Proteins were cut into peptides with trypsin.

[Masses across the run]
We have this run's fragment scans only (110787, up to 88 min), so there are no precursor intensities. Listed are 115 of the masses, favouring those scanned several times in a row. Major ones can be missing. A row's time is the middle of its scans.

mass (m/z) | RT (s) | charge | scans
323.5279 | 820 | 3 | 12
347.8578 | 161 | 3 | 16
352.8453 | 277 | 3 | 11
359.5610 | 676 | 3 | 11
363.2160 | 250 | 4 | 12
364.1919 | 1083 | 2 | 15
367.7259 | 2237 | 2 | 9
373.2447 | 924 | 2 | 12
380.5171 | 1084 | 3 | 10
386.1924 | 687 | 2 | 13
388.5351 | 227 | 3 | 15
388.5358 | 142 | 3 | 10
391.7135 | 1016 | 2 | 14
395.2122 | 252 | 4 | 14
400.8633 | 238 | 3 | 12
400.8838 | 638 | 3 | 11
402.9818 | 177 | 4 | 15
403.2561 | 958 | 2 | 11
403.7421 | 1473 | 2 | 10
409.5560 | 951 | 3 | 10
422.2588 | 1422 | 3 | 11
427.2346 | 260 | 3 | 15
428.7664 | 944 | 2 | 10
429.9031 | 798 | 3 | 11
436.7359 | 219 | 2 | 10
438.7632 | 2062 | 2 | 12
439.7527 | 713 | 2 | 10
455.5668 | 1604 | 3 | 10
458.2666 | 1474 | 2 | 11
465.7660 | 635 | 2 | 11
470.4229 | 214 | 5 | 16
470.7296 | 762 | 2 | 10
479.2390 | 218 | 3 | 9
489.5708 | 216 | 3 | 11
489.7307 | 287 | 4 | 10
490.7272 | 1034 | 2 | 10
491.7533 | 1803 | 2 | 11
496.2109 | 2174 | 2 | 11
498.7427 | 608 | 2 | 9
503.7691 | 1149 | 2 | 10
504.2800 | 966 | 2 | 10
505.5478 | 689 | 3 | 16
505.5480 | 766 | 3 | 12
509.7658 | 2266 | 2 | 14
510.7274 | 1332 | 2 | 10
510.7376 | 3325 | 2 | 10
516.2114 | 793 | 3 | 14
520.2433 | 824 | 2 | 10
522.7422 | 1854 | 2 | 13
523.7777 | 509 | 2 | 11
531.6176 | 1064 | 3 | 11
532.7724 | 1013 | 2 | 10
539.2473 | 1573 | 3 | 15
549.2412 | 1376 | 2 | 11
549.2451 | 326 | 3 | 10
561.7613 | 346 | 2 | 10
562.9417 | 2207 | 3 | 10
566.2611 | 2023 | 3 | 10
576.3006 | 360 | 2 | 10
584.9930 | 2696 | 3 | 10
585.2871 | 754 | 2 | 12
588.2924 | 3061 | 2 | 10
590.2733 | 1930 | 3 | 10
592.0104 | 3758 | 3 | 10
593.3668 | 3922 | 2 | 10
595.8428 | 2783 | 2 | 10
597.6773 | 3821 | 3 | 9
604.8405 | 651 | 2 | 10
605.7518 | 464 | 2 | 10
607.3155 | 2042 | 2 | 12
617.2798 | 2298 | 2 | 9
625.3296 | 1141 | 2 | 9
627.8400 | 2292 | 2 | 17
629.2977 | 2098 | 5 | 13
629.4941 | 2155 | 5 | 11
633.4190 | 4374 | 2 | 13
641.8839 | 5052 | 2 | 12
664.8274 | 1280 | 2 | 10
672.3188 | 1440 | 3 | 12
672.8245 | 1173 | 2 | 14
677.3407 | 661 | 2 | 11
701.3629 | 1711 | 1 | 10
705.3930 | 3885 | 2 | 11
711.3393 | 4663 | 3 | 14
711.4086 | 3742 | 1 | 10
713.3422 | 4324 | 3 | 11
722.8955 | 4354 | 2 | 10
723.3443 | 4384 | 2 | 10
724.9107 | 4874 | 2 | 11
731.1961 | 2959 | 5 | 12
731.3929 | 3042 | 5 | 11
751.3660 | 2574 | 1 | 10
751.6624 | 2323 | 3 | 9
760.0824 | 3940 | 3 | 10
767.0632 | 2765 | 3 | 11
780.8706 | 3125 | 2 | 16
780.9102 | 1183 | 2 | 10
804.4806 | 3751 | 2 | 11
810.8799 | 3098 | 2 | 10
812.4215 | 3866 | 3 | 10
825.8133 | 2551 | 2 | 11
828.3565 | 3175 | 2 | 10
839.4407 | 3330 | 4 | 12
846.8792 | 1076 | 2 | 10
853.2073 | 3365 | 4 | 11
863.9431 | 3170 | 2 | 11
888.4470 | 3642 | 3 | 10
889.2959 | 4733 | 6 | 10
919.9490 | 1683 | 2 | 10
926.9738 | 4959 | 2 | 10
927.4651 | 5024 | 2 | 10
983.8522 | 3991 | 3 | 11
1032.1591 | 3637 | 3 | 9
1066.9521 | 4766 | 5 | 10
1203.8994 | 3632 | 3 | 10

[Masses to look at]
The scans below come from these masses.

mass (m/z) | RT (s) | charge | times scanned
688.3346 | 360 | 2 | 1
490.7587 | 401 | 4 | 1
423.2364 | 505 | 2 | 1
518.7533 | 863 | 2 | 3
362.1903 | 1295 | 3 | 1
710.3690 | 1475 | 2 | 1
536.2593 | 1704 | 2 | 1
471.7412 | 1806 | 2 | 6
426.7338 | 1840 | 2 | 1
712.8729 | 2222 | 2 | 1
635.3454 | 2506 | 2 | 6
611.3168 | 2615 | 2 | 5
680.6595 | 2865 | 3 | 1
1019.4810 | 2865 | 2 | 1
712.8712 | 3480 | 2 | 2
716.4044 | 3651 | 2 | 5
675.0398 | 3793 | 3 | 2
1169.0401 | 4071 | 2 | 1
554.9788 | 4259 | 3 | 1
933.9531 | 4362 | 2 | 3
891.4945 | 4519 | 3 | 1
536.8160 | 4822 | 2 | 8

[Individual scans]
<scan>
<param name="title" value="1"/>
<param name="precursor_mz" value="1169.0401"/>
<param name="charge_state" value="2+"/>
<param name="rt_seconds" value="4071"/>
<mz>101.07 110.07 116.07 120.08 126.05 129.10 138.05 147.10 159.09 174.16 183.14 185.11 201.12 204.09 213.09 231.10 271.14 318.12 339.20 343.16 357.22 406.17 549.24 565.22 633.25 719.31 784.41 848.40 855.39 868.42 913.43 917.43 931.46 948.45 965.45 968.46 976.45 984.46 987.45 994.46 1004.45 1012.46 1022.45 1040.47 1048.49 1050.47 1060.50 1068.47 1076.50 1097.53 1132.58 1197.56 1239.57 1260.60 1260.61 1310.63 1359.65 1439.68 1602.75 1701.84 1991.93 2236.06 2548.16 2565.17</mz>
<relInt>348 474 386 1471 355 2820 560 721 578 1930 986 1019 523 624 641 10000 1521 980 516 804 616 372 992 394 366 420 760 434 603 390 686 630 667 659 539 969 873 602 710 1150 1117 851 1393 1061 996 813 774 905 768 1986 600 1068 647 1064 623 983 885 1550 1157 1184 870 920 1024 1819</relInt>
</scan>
Peak annotations: 231.10 y2 +PD; 343.16 b3 +LDN; 913.43 b9; 1060.50 b10 +F; 1197.56 b11 +H; 1310.63 b12 +L; 1439.68 b13 +E; 1602.75 b14 +Y; 213.09 y2-H2O; 201.12 a2; 406.17 int. FNGS; 110.07 H immonium; 120.08 F immonium
Proposed peptide: LDNPSGSLEFHLEYVFNGSPD
Assignment confidence: 99%
Competing matches: none close

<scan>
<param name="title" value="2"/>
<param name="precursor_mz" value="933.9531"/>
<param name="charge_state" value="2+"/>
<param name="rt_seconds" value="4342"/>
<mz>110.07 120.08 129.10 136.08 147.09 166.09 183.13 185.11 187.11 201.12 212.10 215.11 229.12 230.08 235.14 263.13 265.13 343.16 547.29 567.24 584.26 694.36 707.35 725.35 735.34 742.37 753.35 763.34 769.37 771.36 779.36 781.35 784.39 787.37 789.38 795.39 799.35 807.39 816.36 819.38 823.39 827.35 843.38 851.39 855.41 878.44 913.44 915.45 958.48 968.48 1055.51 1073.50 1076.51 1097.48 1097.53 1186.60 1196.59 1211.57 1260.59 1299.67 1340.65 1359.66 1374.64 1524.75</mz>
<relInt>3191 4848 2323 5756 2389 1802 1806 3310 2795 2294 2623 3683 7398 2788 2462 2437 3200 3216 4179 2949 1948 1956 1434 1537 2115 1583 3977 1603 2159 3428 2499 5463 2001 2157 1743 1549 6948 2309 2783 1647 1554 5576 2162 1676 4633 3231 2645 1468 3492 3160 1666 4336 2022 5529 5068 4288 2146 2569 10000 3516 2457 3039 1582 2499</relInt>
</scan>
Peak annotations: 166.09 y1 +F; 807.39 y6; 1196.59 y9 +LEF; 1340.65 y11 +GS; 1524.75 y13 +PS; 229.12 b2 +LD; 343.16 b3 +N; 584.26 b6 +PSG; 784.39 b8 +SL; 913.44 b9 +E; 789.38 y6-H2O; 567.24 b6-NH3; 201.12 a2; 110.07 H immonium; 120.08 F immonium; 136.08 Y immonium
Proposed peptide: LDNPSGSLEFHLEYVF
Assignment confidence: 99%
Competing matches: none close

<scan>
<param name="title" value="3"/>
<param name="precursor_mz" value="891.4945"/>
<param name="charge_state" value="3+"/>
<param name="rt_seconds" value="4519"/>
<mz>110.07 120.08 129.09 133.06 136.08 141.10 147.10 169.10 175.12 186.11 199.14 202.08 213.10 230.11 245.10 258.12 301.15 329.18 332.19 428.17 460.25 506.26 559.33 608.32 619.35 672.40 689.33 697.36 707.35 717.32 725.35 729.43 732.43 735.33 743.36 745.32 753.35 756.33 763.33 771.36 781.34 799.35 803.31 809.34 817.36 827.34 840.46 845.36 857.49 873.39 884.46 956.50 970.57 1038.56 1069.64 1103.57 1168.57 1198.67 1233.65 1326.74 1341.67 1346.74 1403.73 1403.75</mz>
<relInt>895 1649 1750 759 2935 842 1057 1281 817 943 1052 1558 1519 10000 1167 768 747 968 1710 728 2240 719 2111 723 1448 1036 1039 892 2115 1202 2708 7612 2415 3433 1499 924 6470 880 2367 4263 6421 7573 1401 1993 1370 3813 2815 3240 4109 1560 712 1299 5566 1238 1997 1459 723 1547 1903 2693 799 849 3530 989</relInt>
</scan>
Peak annotations: 332.19 y4; 460.25 y5 +Q; 559.33 y6 +V; 672.40 y7 +L; 729.43 y8 +G; 857.49 y9 +Q; 970.57 y10 +L; 1069.64 y11 +V; 1198.67 y12 +E; 1326.74 y14 +GA; 506.26 b4; 619.35 b5 +L; 732.43 b6 +I; 1233.65 b13; 1346.74 b14 +I; 1403.75 b15 +G; 840.46 y9-NH3; 608.32 b13-H2O 2+; 230.11 int. TGA; 329.18 int. AGSI; 136.08 Y immonium
Proposed peptide: DKYVLITGAGAGSIGAEVLQGLVQGGAK
Assignment confidence: 99%
Competing matches: none close

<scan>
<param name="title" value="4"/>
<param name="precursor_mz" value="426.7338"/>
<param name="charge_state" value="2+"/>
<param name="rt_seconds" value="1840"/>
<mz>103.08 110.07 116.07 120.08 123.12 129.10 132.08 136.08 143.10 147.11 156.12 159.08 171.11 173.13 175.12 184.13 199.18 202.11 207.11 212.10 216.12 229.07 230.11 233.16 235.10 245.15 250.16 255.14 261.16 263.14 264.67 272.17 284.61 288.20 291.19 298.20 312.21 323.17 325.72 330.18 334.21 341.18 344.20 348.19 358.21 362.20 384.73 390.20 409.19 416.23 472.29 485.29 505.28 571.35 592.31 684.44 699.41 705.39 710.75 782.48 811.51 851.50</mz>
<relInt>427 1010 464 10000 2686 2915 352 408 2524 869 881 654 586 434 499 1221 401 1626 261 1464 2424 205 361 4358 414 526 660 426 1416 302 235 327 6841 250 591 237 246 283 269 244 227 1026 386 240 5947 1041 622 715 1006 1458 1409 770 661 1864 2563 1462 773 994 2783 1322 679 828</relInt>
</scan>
Peak annotations: 147.11 y1 +K; 358.21 y3 +PN; 505.28 y4 +F; 705.39 y6 +LS; 261.16 b2 +FL; 348.19 b3 +S; 592.31 b5 +FP; 129.10 y1-H2O; 341.18 y3-NH3; 344.20 y6-H2O 2+; 330.18 b3-H2O; 233.16 a2; 120.08 F immonium
Proposed peptide: FLSFPNK
Assignment confidence: 98%
Competing matches: none close

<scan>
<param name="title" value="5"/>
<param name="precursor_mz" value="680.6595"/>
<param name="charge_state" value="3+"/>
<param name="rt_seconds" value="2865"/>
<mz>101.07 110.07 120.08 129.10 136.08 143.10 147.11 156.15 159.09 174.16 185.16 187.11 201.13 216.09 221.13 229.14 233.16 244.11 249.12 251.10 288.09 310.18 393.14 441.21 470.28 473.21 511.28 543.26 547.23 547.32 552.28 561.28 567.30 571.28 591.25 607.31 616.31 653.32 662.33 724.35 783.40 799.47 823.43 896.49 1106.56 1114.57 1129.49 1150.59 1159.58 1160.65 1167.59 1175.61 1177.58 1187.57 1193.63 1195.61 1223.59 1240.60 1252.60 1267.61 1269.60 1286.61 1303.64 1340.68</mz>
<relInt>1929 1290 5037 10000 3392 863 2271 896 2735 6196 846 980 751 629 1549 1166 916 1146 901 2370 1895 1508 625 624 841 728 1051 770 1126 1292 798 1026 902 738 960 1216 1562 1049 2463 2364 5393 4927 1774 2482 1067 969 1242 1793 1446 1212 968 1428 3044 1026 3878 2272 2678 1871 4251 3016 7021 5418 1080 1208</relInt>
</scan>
Peak annotations: 310.18 y2 +YK; 783.40 y6; 896.49 y7 +I; 249.12 b2 +FT; 221.13 a2; 101.07 Q immonium; 120.08 F immonium; 136.08 Y immonium
Proposed peptide: FTGYGGEQSSQIWSSIYK via the M+2 peak
Assignment confidence: 60%
Competing matches: none close

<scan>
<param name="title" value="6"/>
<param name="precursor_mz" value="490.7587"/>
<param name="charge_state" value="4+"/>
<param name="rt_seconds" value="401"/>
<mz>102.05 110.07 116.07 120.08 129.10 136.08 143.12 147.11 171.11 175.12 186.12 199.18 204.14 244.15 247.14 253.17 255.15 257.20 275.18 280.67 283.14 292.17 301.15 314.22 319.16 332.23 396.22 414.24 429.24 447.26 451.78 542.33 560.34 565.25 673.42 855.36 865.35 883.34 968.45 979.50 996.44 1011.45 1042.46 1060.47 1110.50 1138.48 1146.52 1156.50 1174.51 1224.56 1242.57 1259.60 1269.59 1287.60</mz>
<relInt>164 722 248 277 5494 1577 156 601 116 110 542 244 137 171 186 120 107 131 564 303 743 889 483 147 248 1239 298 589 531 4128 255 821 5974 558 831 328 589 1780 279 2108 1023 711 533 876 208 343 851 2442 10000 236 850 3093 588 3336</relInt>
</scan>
Peak annotations: 147.11 y1 +K; 332.23 y3 +GK; 447.26 y4 +N(+0.98); 560.34 y5 +I; 280.67 y5 2+; 673.42 y6 +I; 292.17 b2 +YK; 1060.47 b10; 1174.51 b11 +N; 1287.60 b12 +L; 129.10 y1-H2O; 257.20 y2-H2O; 314.22 y3-H2O; 429.24 y4-H2O; 1042.46 b10-H2O; 1156.50 b11-H2O; 1269.59 b12-H2O; 1146.52 a11; 1259.60 a12; 301.15 int. N(+0.98)GK; 414.24 int. KGEV; 102.05 E immonium; 110.07 H immonium; 136.08 Y immonium
Proposed peptide: YKGEVSHDGSNLIIN(+0.98)GKK
Assignment confidence: 90%
Competing matches: none close

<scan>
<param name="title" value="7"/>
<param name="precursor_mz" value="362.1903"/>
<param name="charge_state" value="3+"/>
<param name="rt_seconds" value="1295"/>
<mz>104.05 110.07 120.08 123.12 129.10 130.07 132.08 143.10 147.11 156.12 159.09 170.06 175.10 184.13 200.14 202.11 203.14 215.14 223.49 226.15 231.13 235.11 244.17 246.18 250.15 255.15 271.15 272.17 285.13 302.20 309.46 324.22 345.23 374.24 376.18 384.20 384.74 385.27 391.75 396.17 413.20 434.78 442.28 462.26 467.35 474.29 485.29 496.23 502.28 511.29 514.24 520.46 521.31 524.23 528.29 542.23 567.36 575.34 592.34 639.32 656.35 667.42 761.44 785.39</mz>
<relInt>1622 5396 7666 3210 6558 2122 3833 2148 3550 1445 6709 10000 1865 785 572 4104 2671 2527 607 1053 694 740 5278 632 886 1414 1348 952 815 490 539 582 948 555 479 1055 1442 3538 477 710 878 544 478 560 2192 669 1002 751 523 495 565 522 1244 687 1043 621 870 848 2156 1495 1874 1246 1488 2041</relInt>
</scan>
Peak annotations: 147.11 y1 +K; 244.17 y2 +P; 528.29 y4 +FH; 656.35 y5 +Q; 785.39 y6 +E; 226.15 y2-H2O; 639.32 y5-NH3; 384.20 y6-H2O 2+; 272.17 a2; 542.23 int. EQFH; 120.08 F immonium; 159.09 W immonium
Proposed peptide: WLEQFHPK
Assignment confidence: 99%
Competing matches: none close

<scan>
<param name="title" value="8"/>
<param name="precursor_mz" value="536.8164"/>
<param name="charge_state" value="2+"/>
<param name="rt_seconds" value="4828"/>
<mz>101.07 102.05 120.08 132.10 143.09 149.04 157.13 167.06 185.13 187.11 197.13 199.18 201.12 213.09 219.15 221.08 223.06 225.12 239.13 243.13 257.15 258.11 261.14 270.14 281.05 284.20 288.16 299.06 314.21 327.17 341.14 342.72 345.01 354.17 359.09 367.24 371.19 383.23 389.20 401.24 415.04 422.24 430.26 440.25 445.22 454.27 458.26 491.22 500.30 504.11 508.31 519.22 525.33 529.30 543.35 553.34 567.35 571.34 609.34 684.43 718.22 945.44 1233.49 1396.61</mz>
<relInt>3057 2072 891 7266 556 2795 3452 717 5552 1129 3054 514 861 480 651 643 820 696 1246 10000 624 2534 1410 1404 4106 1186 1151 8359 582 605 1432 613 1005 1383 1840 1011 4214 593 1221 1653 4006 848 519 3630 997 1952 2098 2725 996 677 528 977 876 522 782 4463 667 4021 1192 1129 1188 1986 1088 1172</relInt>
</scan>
Peak annotations: 132.10 y1 +L; 261.14 y2 +E; 389.20 y3 +Q; 185.13 b2 +IA; 284.20 b3 +V; 458.26 b5 +SS; 571.34 b6 +I; 684.43 b7 +L; 243.13 y2-H2O; 371.19 y3-H2O; 440.25 b5-H2O; 553.34 b6-H2O; 157.13 a2; 430.26 a5; 543.35 a6; 187.11 int. VS; 201.12 int. SI; 270.14 int. SSI-H2O; 288.16 int. SSI; 314.21 int. SIL; 401.24 int. SSIL; 101.07 Q immonium
Proposed peptide: IAVSSILQEL
Assignment confidence: 99%
Competing matches: none close

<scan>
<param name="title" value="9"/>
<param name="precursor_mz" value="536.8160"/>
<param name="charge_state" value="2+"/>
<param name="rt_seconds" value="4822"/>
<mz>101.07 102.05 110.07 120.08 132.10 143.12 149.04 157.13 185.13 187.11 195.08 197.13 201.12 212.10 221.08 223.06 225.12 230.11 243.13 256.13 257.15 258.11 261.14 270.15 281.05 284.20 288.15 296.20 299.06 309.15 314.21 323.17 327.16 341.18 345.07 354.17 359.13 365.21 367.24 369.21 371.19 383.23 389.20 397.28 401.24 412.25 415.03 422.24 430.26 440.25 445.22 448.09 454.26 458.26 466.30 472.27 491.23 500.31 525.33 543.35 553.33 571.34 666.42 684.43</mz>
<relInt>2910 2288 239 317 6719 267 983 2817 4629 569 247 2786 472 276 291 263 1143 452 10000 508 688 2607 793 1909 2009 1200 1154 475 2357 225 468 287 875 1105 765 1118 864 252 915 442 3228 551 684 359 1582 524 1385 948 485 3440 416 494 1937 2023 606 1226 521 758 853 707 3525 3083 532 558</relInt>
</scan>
The same precursor as scan 8 and at about the same time. The peaks in common include that scan's b2, b3, b5, b6, b7, y1, y2 and y3.
Peak annotations: 132.10 y1 +L; 261.14 y2 +E; 389.20 y3 +Q; 185.13 b2 +IA; 284.20 b3 +V; 458.26 b5 +SS; 571.34 b6 +I; 684.43 b7 +L; 243.13 y2-H2O; 371.19 y3-H2O; 440.25 b5-H2O; 553.33 b6-H2O; 666.42 b7-H2O; 157.13 a2; 430.26 a5; 543.35 a6; 187.11 int. VS; 201.12 int. SI; 270.15 int. SSI-H2O; 288.15 int. SSI; 296.20 int. SIL-H2O; 314.21 int. SIL; 401.24 int. SSIL; 101.07 Q immonium; 102.05 E immonium
Proposed peptide: IAVSSILQEL
Assignment confidence: 99%
Competing matches: none close

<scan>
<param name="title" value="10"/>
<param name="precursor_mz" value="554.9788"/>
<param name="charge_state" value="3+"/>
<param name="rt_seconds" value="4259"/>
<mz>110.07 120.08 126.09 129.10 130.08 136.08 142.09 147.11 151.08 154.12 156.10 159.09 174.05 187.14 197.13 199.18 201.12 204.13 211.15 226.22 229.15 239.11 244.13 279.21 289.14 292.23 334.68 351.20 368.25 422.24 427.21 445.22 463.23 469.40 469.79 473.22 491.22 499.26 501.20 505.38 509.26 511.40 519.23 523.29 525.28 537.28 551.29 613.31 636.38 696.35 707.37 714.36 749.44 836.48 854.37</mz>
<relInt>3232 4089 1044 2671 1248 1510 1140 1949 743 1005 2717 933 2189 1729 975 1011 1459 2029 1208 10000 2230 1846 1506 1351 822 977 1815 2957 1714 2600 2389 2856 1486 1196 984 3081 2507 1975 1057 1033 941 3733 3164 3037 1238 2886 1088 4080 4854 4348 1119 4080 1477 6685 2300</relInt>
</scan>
Peak annotations: 147.11 y1 +K; 204.13 y2 +G; 351.20 y3 +F; 422.24 y4 +A; 523.29 y5 +T; 636.38 y6 +L; 836.48 y8 +SL; 239.11 b2 +HT; 499.26 b4 +LF; 613.31 b5 +N; 714.36 b6 +T; 129.10 y1-H2O; 696.35 b6-H2O; 110.07 H immonium; 120.08 F immonium
Proposed peptide: HTLFNTLSLLTAFGK
Assignment confidence: 99%
Competing matches: none close

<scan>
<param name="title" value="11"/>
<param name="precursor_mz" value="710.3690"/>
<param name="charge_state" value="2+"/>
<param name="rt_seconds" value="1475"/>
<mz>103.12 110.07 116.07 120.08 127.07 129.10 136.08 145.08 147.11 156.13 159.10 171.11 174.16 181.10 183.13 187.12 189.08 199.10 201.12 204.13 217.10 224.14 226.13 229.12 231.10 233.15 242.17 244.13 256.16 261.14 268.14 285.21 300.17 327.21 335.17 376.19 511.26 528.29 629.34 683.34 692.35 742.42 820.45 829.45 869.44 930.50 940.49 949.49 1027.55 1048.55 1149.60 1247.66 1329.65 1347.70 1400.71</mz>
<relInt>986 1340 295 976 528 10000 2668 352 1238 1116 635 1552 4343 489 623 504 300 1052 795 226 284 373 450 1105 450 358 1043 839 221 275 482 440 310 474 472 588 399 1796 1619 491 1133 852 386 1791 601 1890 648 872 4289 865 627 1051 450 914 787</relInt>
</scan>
Peak annotations: 528.29 y4; 629.34 y5 +T; 742.42 y6 +L; 829.45 y7 +S; 930.50 y8 +T; 1027.55 y9 +P; 201.12 a2; 136.08 Y immonium
Proposed peptide: IDYPTSLTPQQR via the M+1 peak
Assignment confidence: 99%
Competing matches: none close

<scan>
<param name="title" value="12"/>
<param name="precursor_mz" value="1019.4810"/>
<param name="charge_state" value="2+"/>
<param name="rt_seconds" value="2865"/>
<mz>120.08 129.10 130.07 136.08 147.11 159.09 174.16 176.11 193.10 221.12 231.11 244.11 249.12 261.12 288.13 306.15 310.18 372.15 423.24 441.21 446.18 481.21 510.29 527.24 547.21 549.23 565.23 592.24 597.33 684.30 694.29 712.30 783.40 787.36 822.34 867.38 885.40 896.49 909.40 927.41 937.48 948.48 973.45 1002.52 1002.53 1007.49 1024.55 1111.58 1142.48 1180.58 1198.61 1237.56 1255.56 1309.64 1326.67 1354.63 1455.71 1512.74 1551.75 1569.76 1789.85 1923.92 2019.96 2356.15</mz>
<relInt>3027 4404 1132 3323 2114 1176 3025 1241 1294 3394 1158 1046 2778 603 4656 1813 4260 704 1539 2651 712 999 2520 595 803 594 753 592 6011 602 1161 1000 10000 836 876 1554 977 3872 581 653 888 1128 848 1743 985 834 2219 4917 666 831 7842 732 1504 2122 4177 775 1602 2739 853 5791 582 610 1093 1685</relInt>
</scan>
Peak annotations: 147.11 y1 +K; 310.18 y2 +Y; 510.29 y4 +SI; 597.33 y5 +S; 783.40 y6 +W; 896.49 y7 +I; 1024.55 y8 +Q; 1111.58 y9 +S; 1198.61 y10 +S; 1326.67 y11 +Q; 1455.71 y12 +E; 1512.74 y13 +G; 1569.76 y14 +G; 1789.85 y16 +GY; 249.12 b2 +FT; 306.15 b3 +G; 712.30 b7; 1142.48 b11; 1255.56 b12 +I; 1309.64 y11-NH3; 1551.75 y14-H2O; 231.11 b2-H2O; 288.13 b3-H2O; 694.29 b7-H2O; 822.34 b8-H2O; 1237.56 b12-H2O; 684.30 a7; 372.15 int. GGEQ; 120.08 F immonium; 136.08 Y immonium
Proposed peptide: FTGYGGEQSSQIWSSIYK
Assignment confidence: 99%
Competing matches: none close

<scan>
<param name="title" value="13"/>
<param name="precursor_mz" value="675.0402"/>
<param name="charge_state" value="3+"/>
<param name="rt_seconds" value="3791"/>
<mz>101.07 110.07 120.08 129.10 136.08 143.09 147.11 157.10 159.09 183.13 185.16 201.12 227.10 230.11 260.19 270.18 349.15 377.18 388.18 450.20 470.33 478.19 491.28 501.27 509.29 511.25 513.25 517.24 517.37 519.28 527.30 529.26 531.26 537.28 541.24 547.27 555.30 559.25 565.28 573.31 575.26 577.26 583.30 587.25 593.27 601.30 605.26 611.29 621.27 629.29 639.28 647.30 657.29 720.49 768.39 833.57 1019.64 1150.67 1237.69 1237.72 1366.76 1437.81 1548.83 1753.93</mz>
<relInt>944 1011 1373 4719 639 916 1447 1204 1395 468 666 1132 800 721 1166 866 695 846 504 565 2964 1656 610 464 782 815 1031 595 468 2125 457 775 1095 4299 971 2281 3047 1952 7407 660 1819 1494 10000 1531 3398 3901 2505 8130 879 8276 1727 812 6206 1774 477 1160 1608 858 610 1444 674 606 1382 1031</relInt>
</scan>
Peak annotations: 147.11 y1 +K; 260.19 y2 +I; 470.33 y4 +PI; 720.49 y6 +HL; 833.57 y7 +I; 1019.64 y8 +W; 1150.67 y9 +M; 1237.72 y10 +S; 1366.76 y11 +E; 1437.81 y12 +A; 1753.93 y15 +STQ; 157.10 b2 +GV; 270.18 b3 +I; 1548.83 y13-NH3; 768.39 b8-H2O; 129.10 a2; 388.18 int. STQA; 101.07 Q immonium; 110.07 H immonium; 159.09 W immonium
Proposed peptide: GVISTQAESMWIHLPIIK
Assignment confidence: 99%
Competing matches: none close

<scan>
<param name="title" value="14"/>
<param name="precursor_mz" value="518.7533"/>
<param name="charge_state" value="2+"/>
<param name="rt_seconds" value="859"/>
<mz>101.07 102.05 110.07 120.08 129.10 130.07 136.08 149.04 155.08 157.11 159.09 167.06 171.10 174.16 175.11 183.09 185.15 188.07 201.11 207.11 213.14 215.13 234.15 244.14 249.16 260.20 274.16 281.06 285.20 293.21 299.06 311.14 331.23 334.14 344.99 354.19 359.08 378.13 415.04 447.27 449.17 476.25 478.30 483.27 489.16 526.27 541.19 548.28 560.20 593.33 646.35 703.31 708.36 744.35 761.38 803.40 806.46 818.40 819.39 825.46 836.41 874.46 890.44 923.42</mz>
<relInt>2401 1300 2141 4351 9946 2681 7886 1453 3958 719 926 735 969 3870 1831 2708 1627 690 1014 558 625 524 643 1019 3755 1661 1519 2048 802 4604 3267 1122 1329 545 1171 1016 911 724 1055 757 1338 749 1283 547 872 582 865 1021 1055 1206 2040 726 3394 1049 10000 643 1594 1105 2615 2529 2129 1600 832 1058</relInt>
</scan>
Peak annotations: 260.20 y2 +IK; 331.23 y3 +A; 478.30 y4 +F; 593.33 y5 +D; 708.36 y6 +D; 818.40 y7-H2O; 819.39 y7-NH3; 311.14 b3-H2O; 541.19 b5-H2O; 102.05 a1; 101.07 Q immonium; 120.08 F immonium
Proposed peptide: EAQDDFAIK
Assignment confidence: 99%
Competing matches: none close

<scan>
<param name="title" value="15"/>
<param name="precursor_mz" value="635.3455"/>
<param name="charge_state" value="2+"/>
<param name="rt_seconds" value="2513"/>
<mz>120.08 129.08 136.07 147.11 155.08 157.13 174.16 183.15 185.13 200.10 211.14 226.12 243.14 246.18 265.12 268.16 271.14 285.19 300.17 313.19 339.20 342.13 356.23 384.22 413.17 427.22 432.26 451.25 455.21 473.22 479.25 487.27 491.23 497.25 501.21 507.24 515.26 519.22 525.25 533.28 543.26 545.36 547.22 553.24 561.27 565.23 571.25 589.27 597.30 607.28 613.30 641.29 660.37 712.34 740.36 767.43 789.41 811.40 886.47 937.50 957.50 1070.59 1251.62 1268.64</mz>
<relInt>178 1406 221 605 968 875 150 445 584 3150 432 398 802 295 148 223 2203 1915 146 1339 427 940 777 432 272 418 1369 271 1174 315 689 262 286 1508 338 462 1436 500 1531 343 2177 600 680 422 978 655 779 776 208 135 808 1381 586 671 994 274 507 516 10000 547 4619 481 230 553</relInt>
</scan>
Peak annotations: 147.11 y1 +K; 246.18 y2 +V; 432.26 y3 +W; 660.37 y5 +DI; 789.41 y6 +E; 886.47 y7 +P; 957.50 y8 +A; 1070.59 y9 +I; 200.10 b3 +AGA; 313.19 b4 +I; 384.22 b5 +A; 285.19 a4; 356.23 a5; 342.13 int. PED; 413.17 int. APED; 455.21 int. PEDI; 641.29 int. PEDIW; 740.36 int. PEDIWV
Proposed peptide: AGAIAPEDIWVK
Assignment confidence: 99%
Competing matches: none close

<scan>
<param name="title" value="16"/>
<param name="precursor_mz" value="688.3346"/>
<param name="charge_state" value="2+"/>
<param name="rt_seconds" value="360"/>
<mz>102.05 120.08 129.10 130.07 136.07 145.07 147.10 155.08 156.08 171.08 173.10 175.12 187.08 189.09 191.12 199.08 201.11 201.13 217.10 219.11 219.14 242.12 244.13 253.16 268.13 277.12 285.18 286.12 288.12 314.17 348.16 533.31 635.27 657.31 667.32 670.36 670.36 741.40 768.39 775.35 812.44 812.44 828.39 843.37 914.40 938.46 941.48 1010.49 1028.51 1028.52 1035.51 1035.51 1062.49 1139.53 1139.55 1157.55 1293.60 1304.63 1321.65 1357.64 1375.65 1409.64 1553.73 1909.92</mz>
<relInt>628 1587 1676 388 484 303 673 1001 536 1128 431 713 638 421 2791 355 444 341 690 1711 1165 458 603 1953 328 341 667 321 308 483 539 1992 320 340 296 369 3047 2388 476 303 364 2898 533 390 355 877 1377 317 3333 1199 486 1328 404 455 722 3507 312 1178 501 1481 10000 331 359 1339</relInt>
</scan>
Peak annotations: 175.12 y1 +R; 533.31 y5; 670.36 y6 +H; 741.40 y7 +A; 812.44 y8 +A; 941.48 y9 +E; 1028.51 y10 +S; 1157.55 y11 +E; 1304.63 y12 +F; 219.11 b2 +AF; 348.16 b3 +E; 635.27 b6 +SEA; 843.37 b8 +AH; 1010.49 y10-H2O; 1139.55 y11-H2O; 191.12 a2; 288.12 int. SEA; 102.05 E immonium; 120.08 F immonium
Proposed peptide: AFESEAAHGTVTR
Assignment confidence: 99%
Competing matches: none close

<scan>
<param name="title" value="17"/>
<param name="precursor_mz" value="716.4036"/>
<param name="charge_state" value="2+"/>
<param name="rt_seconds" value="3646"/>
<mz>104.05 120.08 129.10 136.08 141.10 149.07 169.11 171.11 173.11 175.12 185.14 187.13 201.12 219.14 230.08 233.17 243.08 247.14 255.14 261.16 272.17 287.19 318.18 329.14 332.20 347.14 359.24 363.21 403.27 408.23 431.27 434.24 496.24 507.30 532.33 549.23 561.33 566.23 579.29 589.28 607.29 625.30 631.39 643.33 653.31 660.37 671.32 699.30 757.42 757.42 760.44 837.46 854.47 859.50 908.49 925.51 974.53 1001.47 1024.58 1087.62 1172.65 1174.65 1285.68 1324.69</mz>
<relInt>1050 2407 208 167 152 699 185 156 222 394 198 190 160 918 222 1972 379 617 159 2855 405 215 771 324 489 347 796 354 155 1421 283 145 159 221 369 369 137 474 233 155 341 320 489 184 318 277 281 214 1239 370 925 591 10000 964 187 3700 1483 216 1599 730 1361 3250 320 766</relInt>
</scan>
Peak annotations: 175.12 y1 +R; 359.24 y3 +AL; 660.37 y6 +SVD; 757.42 y7 +P; 854.47 y8 +P; 925.51 y9 +A; 1024.58 y10 +V; 261.16 b2 +FL; 408.23 b3 +F; 233.17 a2; 247.14 int. FV; 318.18 int. FVA; 431.27 int. LFVA; 120.08 F immonium
Proposed peptide: FLFVAPPSVDALR
Assignment confidence: 99%
Competing matches: none close
Likely co-fragmented peptide: MQSLDVEVFLPR, charge 2, m/z 717.38; its peaks: 272.17 y2; 347.14 b3; 532.33 y4; 631.39 y5; 760.44 y6; 859.50 y7; 974.53 y8; 1087.62 y9; 1174.65 y10

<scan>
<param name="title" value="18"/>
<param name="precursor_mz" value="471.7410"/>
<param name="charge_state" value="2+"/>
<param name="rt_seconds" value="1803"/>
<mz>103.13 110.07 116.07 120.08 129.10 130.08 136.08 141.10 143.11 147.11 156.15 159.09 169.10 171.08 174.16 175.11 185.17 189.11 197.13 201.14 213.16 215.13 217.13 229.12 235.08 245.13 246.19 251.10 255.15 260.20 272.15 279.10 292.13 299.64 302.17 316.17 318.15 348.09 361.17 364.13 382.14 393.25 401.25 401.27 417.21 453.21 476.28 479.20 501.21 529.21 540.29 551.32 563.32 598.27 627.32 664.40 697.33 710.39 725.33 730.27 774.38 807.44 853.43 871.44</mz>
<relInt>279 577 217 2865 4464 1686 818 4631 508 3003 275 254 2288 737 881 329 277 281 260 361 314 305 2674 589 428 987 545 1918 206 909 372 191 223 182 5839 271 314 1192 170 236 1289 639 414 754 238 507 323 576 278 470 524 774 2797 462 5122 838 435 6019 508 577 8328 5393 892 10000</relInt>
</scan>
Peak annotations: 147.11 y1 +K; 393.25 y3 +FV; 540.29 y4 +M(+15.99); 627.32 y5 +S; 774.38 y6 +F; 871.44 y7 +P; 169.10 b2 +AP; 316.17 b3 +F; 129.10 y1-H2O; 563.32 y5-CH4SO; 710.39 y6-CH4SO; 807.44 y7-CH4SO; 853.43 y7-H2O; 141.10 a2; 364.13 int. FSM(+15.99)-H2O; 382.14 int. FSM(+15.99); 479.20 int. PFSM(+15.99); 529.21 int. FSM(+15.99)F; 725.33 int. PFSM(+15.99)FV; 120.08 F immonium
Proposed peptide: APFSM(+15.99)FVK
Assignment confidence: 99%
Competing matches: none close

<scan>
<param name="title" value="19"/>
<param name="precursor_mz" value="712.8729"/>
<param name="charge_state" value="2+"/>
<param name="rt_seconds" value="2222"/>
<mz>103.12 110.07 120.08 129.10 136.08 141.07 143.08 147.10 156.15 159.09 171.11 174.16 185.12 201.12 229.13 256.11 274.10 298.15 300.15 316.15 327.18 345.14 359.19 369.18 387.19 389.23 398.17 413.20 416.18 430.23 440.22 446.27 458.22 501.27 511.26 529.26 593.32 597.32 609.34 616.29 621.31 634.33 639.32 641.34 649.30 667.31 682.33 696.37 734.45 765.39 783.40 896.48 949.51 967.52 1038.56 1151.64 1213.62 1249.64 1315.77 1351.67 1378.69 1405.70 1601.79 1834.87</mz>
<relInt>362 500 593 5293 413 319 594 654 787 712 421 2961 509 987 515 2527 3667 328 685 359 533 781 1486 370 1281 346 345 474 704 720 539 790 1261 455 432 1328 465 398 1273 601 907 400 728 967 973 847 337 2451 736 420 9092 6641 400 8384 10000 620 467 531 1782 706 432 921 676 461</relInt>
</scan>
Peak annotations: 446.27 y4; 609.34 y5 +Y; 696.37 y6 +S; 783.40 y7 +S; 896.48 y8 +L; 967.52 y9 +A; 1038.56 y10 +A; 1151.64 y11 +I; 274.10 b3 +ASD; 387.19 b4 +I; 458.22 b5 +A; 529.26 b6 +A; 765.39 y7-H2O; 949.51 y9-H2O; 1249.64 y12-NH3; 141.07 b2-H2O; 369.18 b4-H2O; 440.22 b5-H2O; 511.26 b6-H2O; 359.19 a4; 430.23 a5; 201.12 int. LS; 316.15 int. SDI; 136.08 Y immonium
Proposed peptide: ASDIAALSSYGTIR
Assignment confidence: 99%
Competing matches: none close

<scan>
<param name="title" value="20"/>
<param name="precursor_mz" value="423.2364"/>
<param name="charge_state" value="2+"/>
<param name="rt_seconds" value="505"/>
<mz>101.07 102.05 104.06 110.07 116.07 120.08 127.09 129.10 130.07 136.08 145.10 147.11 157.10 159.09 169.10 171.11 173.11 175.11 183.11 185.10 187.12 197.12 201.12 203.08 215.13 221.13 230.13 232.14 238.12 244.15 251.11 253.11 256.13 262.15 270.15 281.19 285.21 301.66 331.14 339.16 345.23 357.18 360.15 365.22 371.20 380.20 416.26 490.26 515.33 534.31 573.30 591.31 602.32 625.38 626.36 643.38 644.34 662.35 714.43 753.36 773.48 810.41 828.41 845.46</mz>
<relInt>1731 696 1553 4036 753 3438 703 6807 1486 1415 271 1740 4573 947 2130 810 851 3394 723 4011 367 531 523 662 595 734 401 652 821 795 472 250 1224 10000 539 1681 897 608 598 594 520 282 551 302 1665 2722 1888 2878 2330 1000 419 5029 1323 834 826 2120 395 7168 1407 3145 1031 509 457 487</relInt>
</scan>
Peak annotations: 232.14 y2 +GR; 345.23 y3 +I; 416.26 y4 +A; 515.33 y5 +V; 643.38 y6 +Q; 714.43 y7 +A; 203.08 b2 +MA; 331.14 b3 +Q; 626.36 y6-NH3
Proposed peptide: MAQVAIGR
Assignment confidence: 90%
Competing matches: none close

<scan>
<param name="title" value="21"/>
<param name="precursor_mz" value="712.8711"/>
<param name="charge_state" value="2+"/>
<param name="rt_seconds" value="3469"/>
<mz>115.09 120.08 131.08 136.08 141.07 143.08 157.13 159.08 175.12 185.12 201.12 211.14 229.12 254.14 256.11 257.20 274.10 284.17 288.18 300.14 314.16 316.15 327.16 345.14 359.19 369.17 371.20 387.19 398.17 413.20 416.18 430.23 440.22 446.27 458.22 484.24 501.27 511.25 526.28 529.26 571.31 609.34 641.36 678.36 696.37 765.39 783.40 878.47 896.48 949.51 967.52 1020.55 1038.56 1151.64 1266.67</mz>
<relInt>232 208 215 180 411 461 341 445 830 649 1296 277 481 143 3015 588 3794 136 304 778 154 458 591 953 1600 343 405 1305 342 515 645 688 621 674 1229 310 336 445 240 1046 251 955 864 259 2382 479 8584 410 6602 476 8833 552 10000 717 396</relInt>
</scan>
Same precursor as scan 19, but 21 min later. The peaks in common include scan 19's y4, y5, y6, y7, y8, y9, y10 and y11.
Peak annotations: 175.12 y1 +R; 446.27 y4 +GTI; 609.34 y5 +Y; 696.37 y6 +S; 783.40 y7 +S; 896.48 y8 +L; 967.52 y9 +A; 1038.56 y10 +A; 1151.64 y11 +I; 1266.67 y12 +D; 274.10 b3 +ASD; 387.19 b4 +I; 458.22 b5 +A; 529.26 b6 +A; 678.36 y6-H2O; 765.39 y7-H2O; 878.47 y8-H2O; 949.51 y9-H2O; 1020.55 y10-H2O; 141.07 b2-H2O; 369.17 b4-H2O; 511.25 b6-H2O; 131.08 a2; 359.19 a4; 430.23 a5; 501.27 a6; 115.09 int. AA-CO; 143.08 int. AA; 201.12 int. LS; 316.15 int. SDI; 136.08 Y immonium
Proposed peptide: ASDIAALSSYGTIR
Assignment confidence: 99%
Competing matches: none close

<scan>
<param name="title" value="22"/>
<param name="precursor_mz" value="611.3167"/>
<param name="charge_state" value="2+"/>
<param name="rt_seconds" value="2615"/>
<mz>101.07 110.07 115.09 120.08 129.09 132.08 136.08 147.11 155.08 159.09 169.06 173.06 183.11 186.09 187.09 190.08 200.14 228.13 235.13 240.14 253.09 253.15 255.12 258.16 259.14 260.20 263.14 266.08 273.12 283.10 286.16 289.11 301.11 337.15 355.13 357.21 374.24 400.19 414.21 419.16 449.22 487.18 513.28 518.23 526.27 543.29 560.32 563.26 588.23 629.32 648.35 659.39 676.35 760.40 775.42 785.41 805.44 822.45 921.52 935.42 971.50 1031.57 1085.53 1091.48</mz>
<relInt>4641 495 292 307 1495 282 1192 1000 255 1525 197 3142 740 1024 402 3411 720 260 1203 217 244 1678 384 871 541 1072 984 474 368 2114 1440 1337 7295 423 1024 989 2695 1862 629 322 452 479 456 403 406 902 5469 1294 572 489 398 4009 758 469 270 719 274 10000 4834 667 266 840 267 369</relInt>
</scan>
Peak annotations: 147.11 y1 +K; 260.20 y2 +L; 374.24 y3 +N; 560.32 y4 +W; 659.39 y5 +V; 822.45 y6 +Y; 921.52 y7 +V; 173.06 b2 +DG; 301.11 b3 +Q; 400.19 b4 +V; 563.26 b5 +Y; 543.29 y4-NH3; 805.44 y6-NH3; 283.10 b3-H2O; 273.12 a3; 186.09 int. GQ; 200.14 int. QV-CO; 228.13 int. QV; 258.16 int. VW-CO; 263.14 int. VY; 286.16 int. VW; 414.21 int. WNL; 449.22 int. YVW; 513.28 int. VWNL; 101.07 Q immonium; 136.08 Y immonium; 159.09 W immonium
Proposed peptide: DGQVYVWNLK
Assignment confidence: 99%
Competing matches: none close
Likely co-fragmented peptide: AANDSFAANWGVMVSHR, charge 3, m/z 611.62; its peaks: 629.32 y5; 785.41 y7; 971.50 y8; 1085.53 y9

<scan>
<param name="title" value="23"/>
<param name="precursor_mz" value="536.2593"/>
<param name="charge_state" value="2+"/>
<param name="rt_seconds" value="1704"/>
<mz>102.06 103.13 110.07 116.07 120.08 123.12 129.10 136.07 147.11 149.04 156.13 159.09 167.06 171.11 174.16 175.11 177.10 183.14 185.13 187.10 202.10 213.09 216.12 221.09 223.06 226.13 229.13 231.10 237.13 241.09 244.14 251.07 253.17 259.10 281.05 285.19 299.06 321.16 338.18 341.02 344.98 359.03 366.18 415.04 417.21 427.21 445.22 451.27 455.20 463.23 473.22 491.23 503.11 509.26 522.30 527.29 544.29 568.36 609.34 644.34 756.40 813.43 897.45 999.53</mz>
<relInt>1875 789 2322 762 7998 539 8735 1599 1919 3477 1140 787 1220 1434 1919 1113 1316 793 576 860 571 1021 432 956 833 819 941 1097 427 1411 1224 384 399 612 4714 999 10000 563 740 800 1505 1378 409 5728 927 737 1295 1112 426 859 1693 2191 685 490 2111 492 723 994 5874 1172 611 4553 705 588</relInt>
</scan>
Peak annotations: 338.18 y2 +YR; 451.27 y3 +L; 522.30 y4 +A; 609.34 y5 +S; 756.40 y6 +F; 813.43 y7 +G; 259.10 b2 +EE; 321.16 y2-NH3; 241.09 b2-H2O; 102.06 a1; 231.10 a2; 120.08 F immonium; 136.07 Y immonium
Proposed peptide: EEGFSALYR
Assignment confidence: 99%
Competing matches: none close

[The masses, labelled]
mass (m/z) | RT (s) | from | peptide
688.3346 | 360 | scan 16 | AFESEAAHGTVTR
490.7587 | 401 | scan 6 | YKGEVSHDGSNLIIN(+0.98)GKK
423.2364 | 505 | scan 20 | MAQVAIGR
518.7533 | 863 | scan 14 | EAQDDFAIK
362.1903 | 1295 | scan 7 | WLEQFHPK
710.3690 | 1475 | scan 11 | IDYPTSLTPQQR via the M+1 peak
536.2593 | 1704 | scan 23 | EEGFSALYR
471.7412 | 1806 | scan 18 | APFSM(+15.99)FVK
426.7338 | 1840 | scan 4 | FLSFPNK
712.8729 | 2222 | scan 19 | ASDIAALSSYGTIR
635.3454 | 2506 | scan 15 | AGAIAPEDIWVK
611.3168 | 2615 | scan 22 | DGQVYVWNLK
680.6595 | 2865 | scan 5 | FTGYGGEQSSQIWSSIYK via the M+2 peak (uncertain)
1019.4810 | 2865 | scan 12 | FTGYGGEQSSQIWSSIYK
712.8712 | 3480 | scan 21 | ASDIAALSSYGTIR
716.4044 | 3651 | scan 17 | FLFVAPPSVDALR
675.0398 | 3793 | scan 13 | GVISTQAESMWIHLPIIK
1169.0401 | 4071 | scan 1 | LDNPSGSLEFHLEYVFNGSPD
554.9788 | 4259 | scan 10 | HTLFNTLSLLTAFGK
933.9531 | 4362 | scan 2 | LDNPSGSLEFHLEYVF
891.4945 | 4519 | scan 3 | DKYVLITGAGAGSIGAEVLQGLVQGGAK
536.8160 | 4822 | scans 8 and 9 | IAVSSILQEL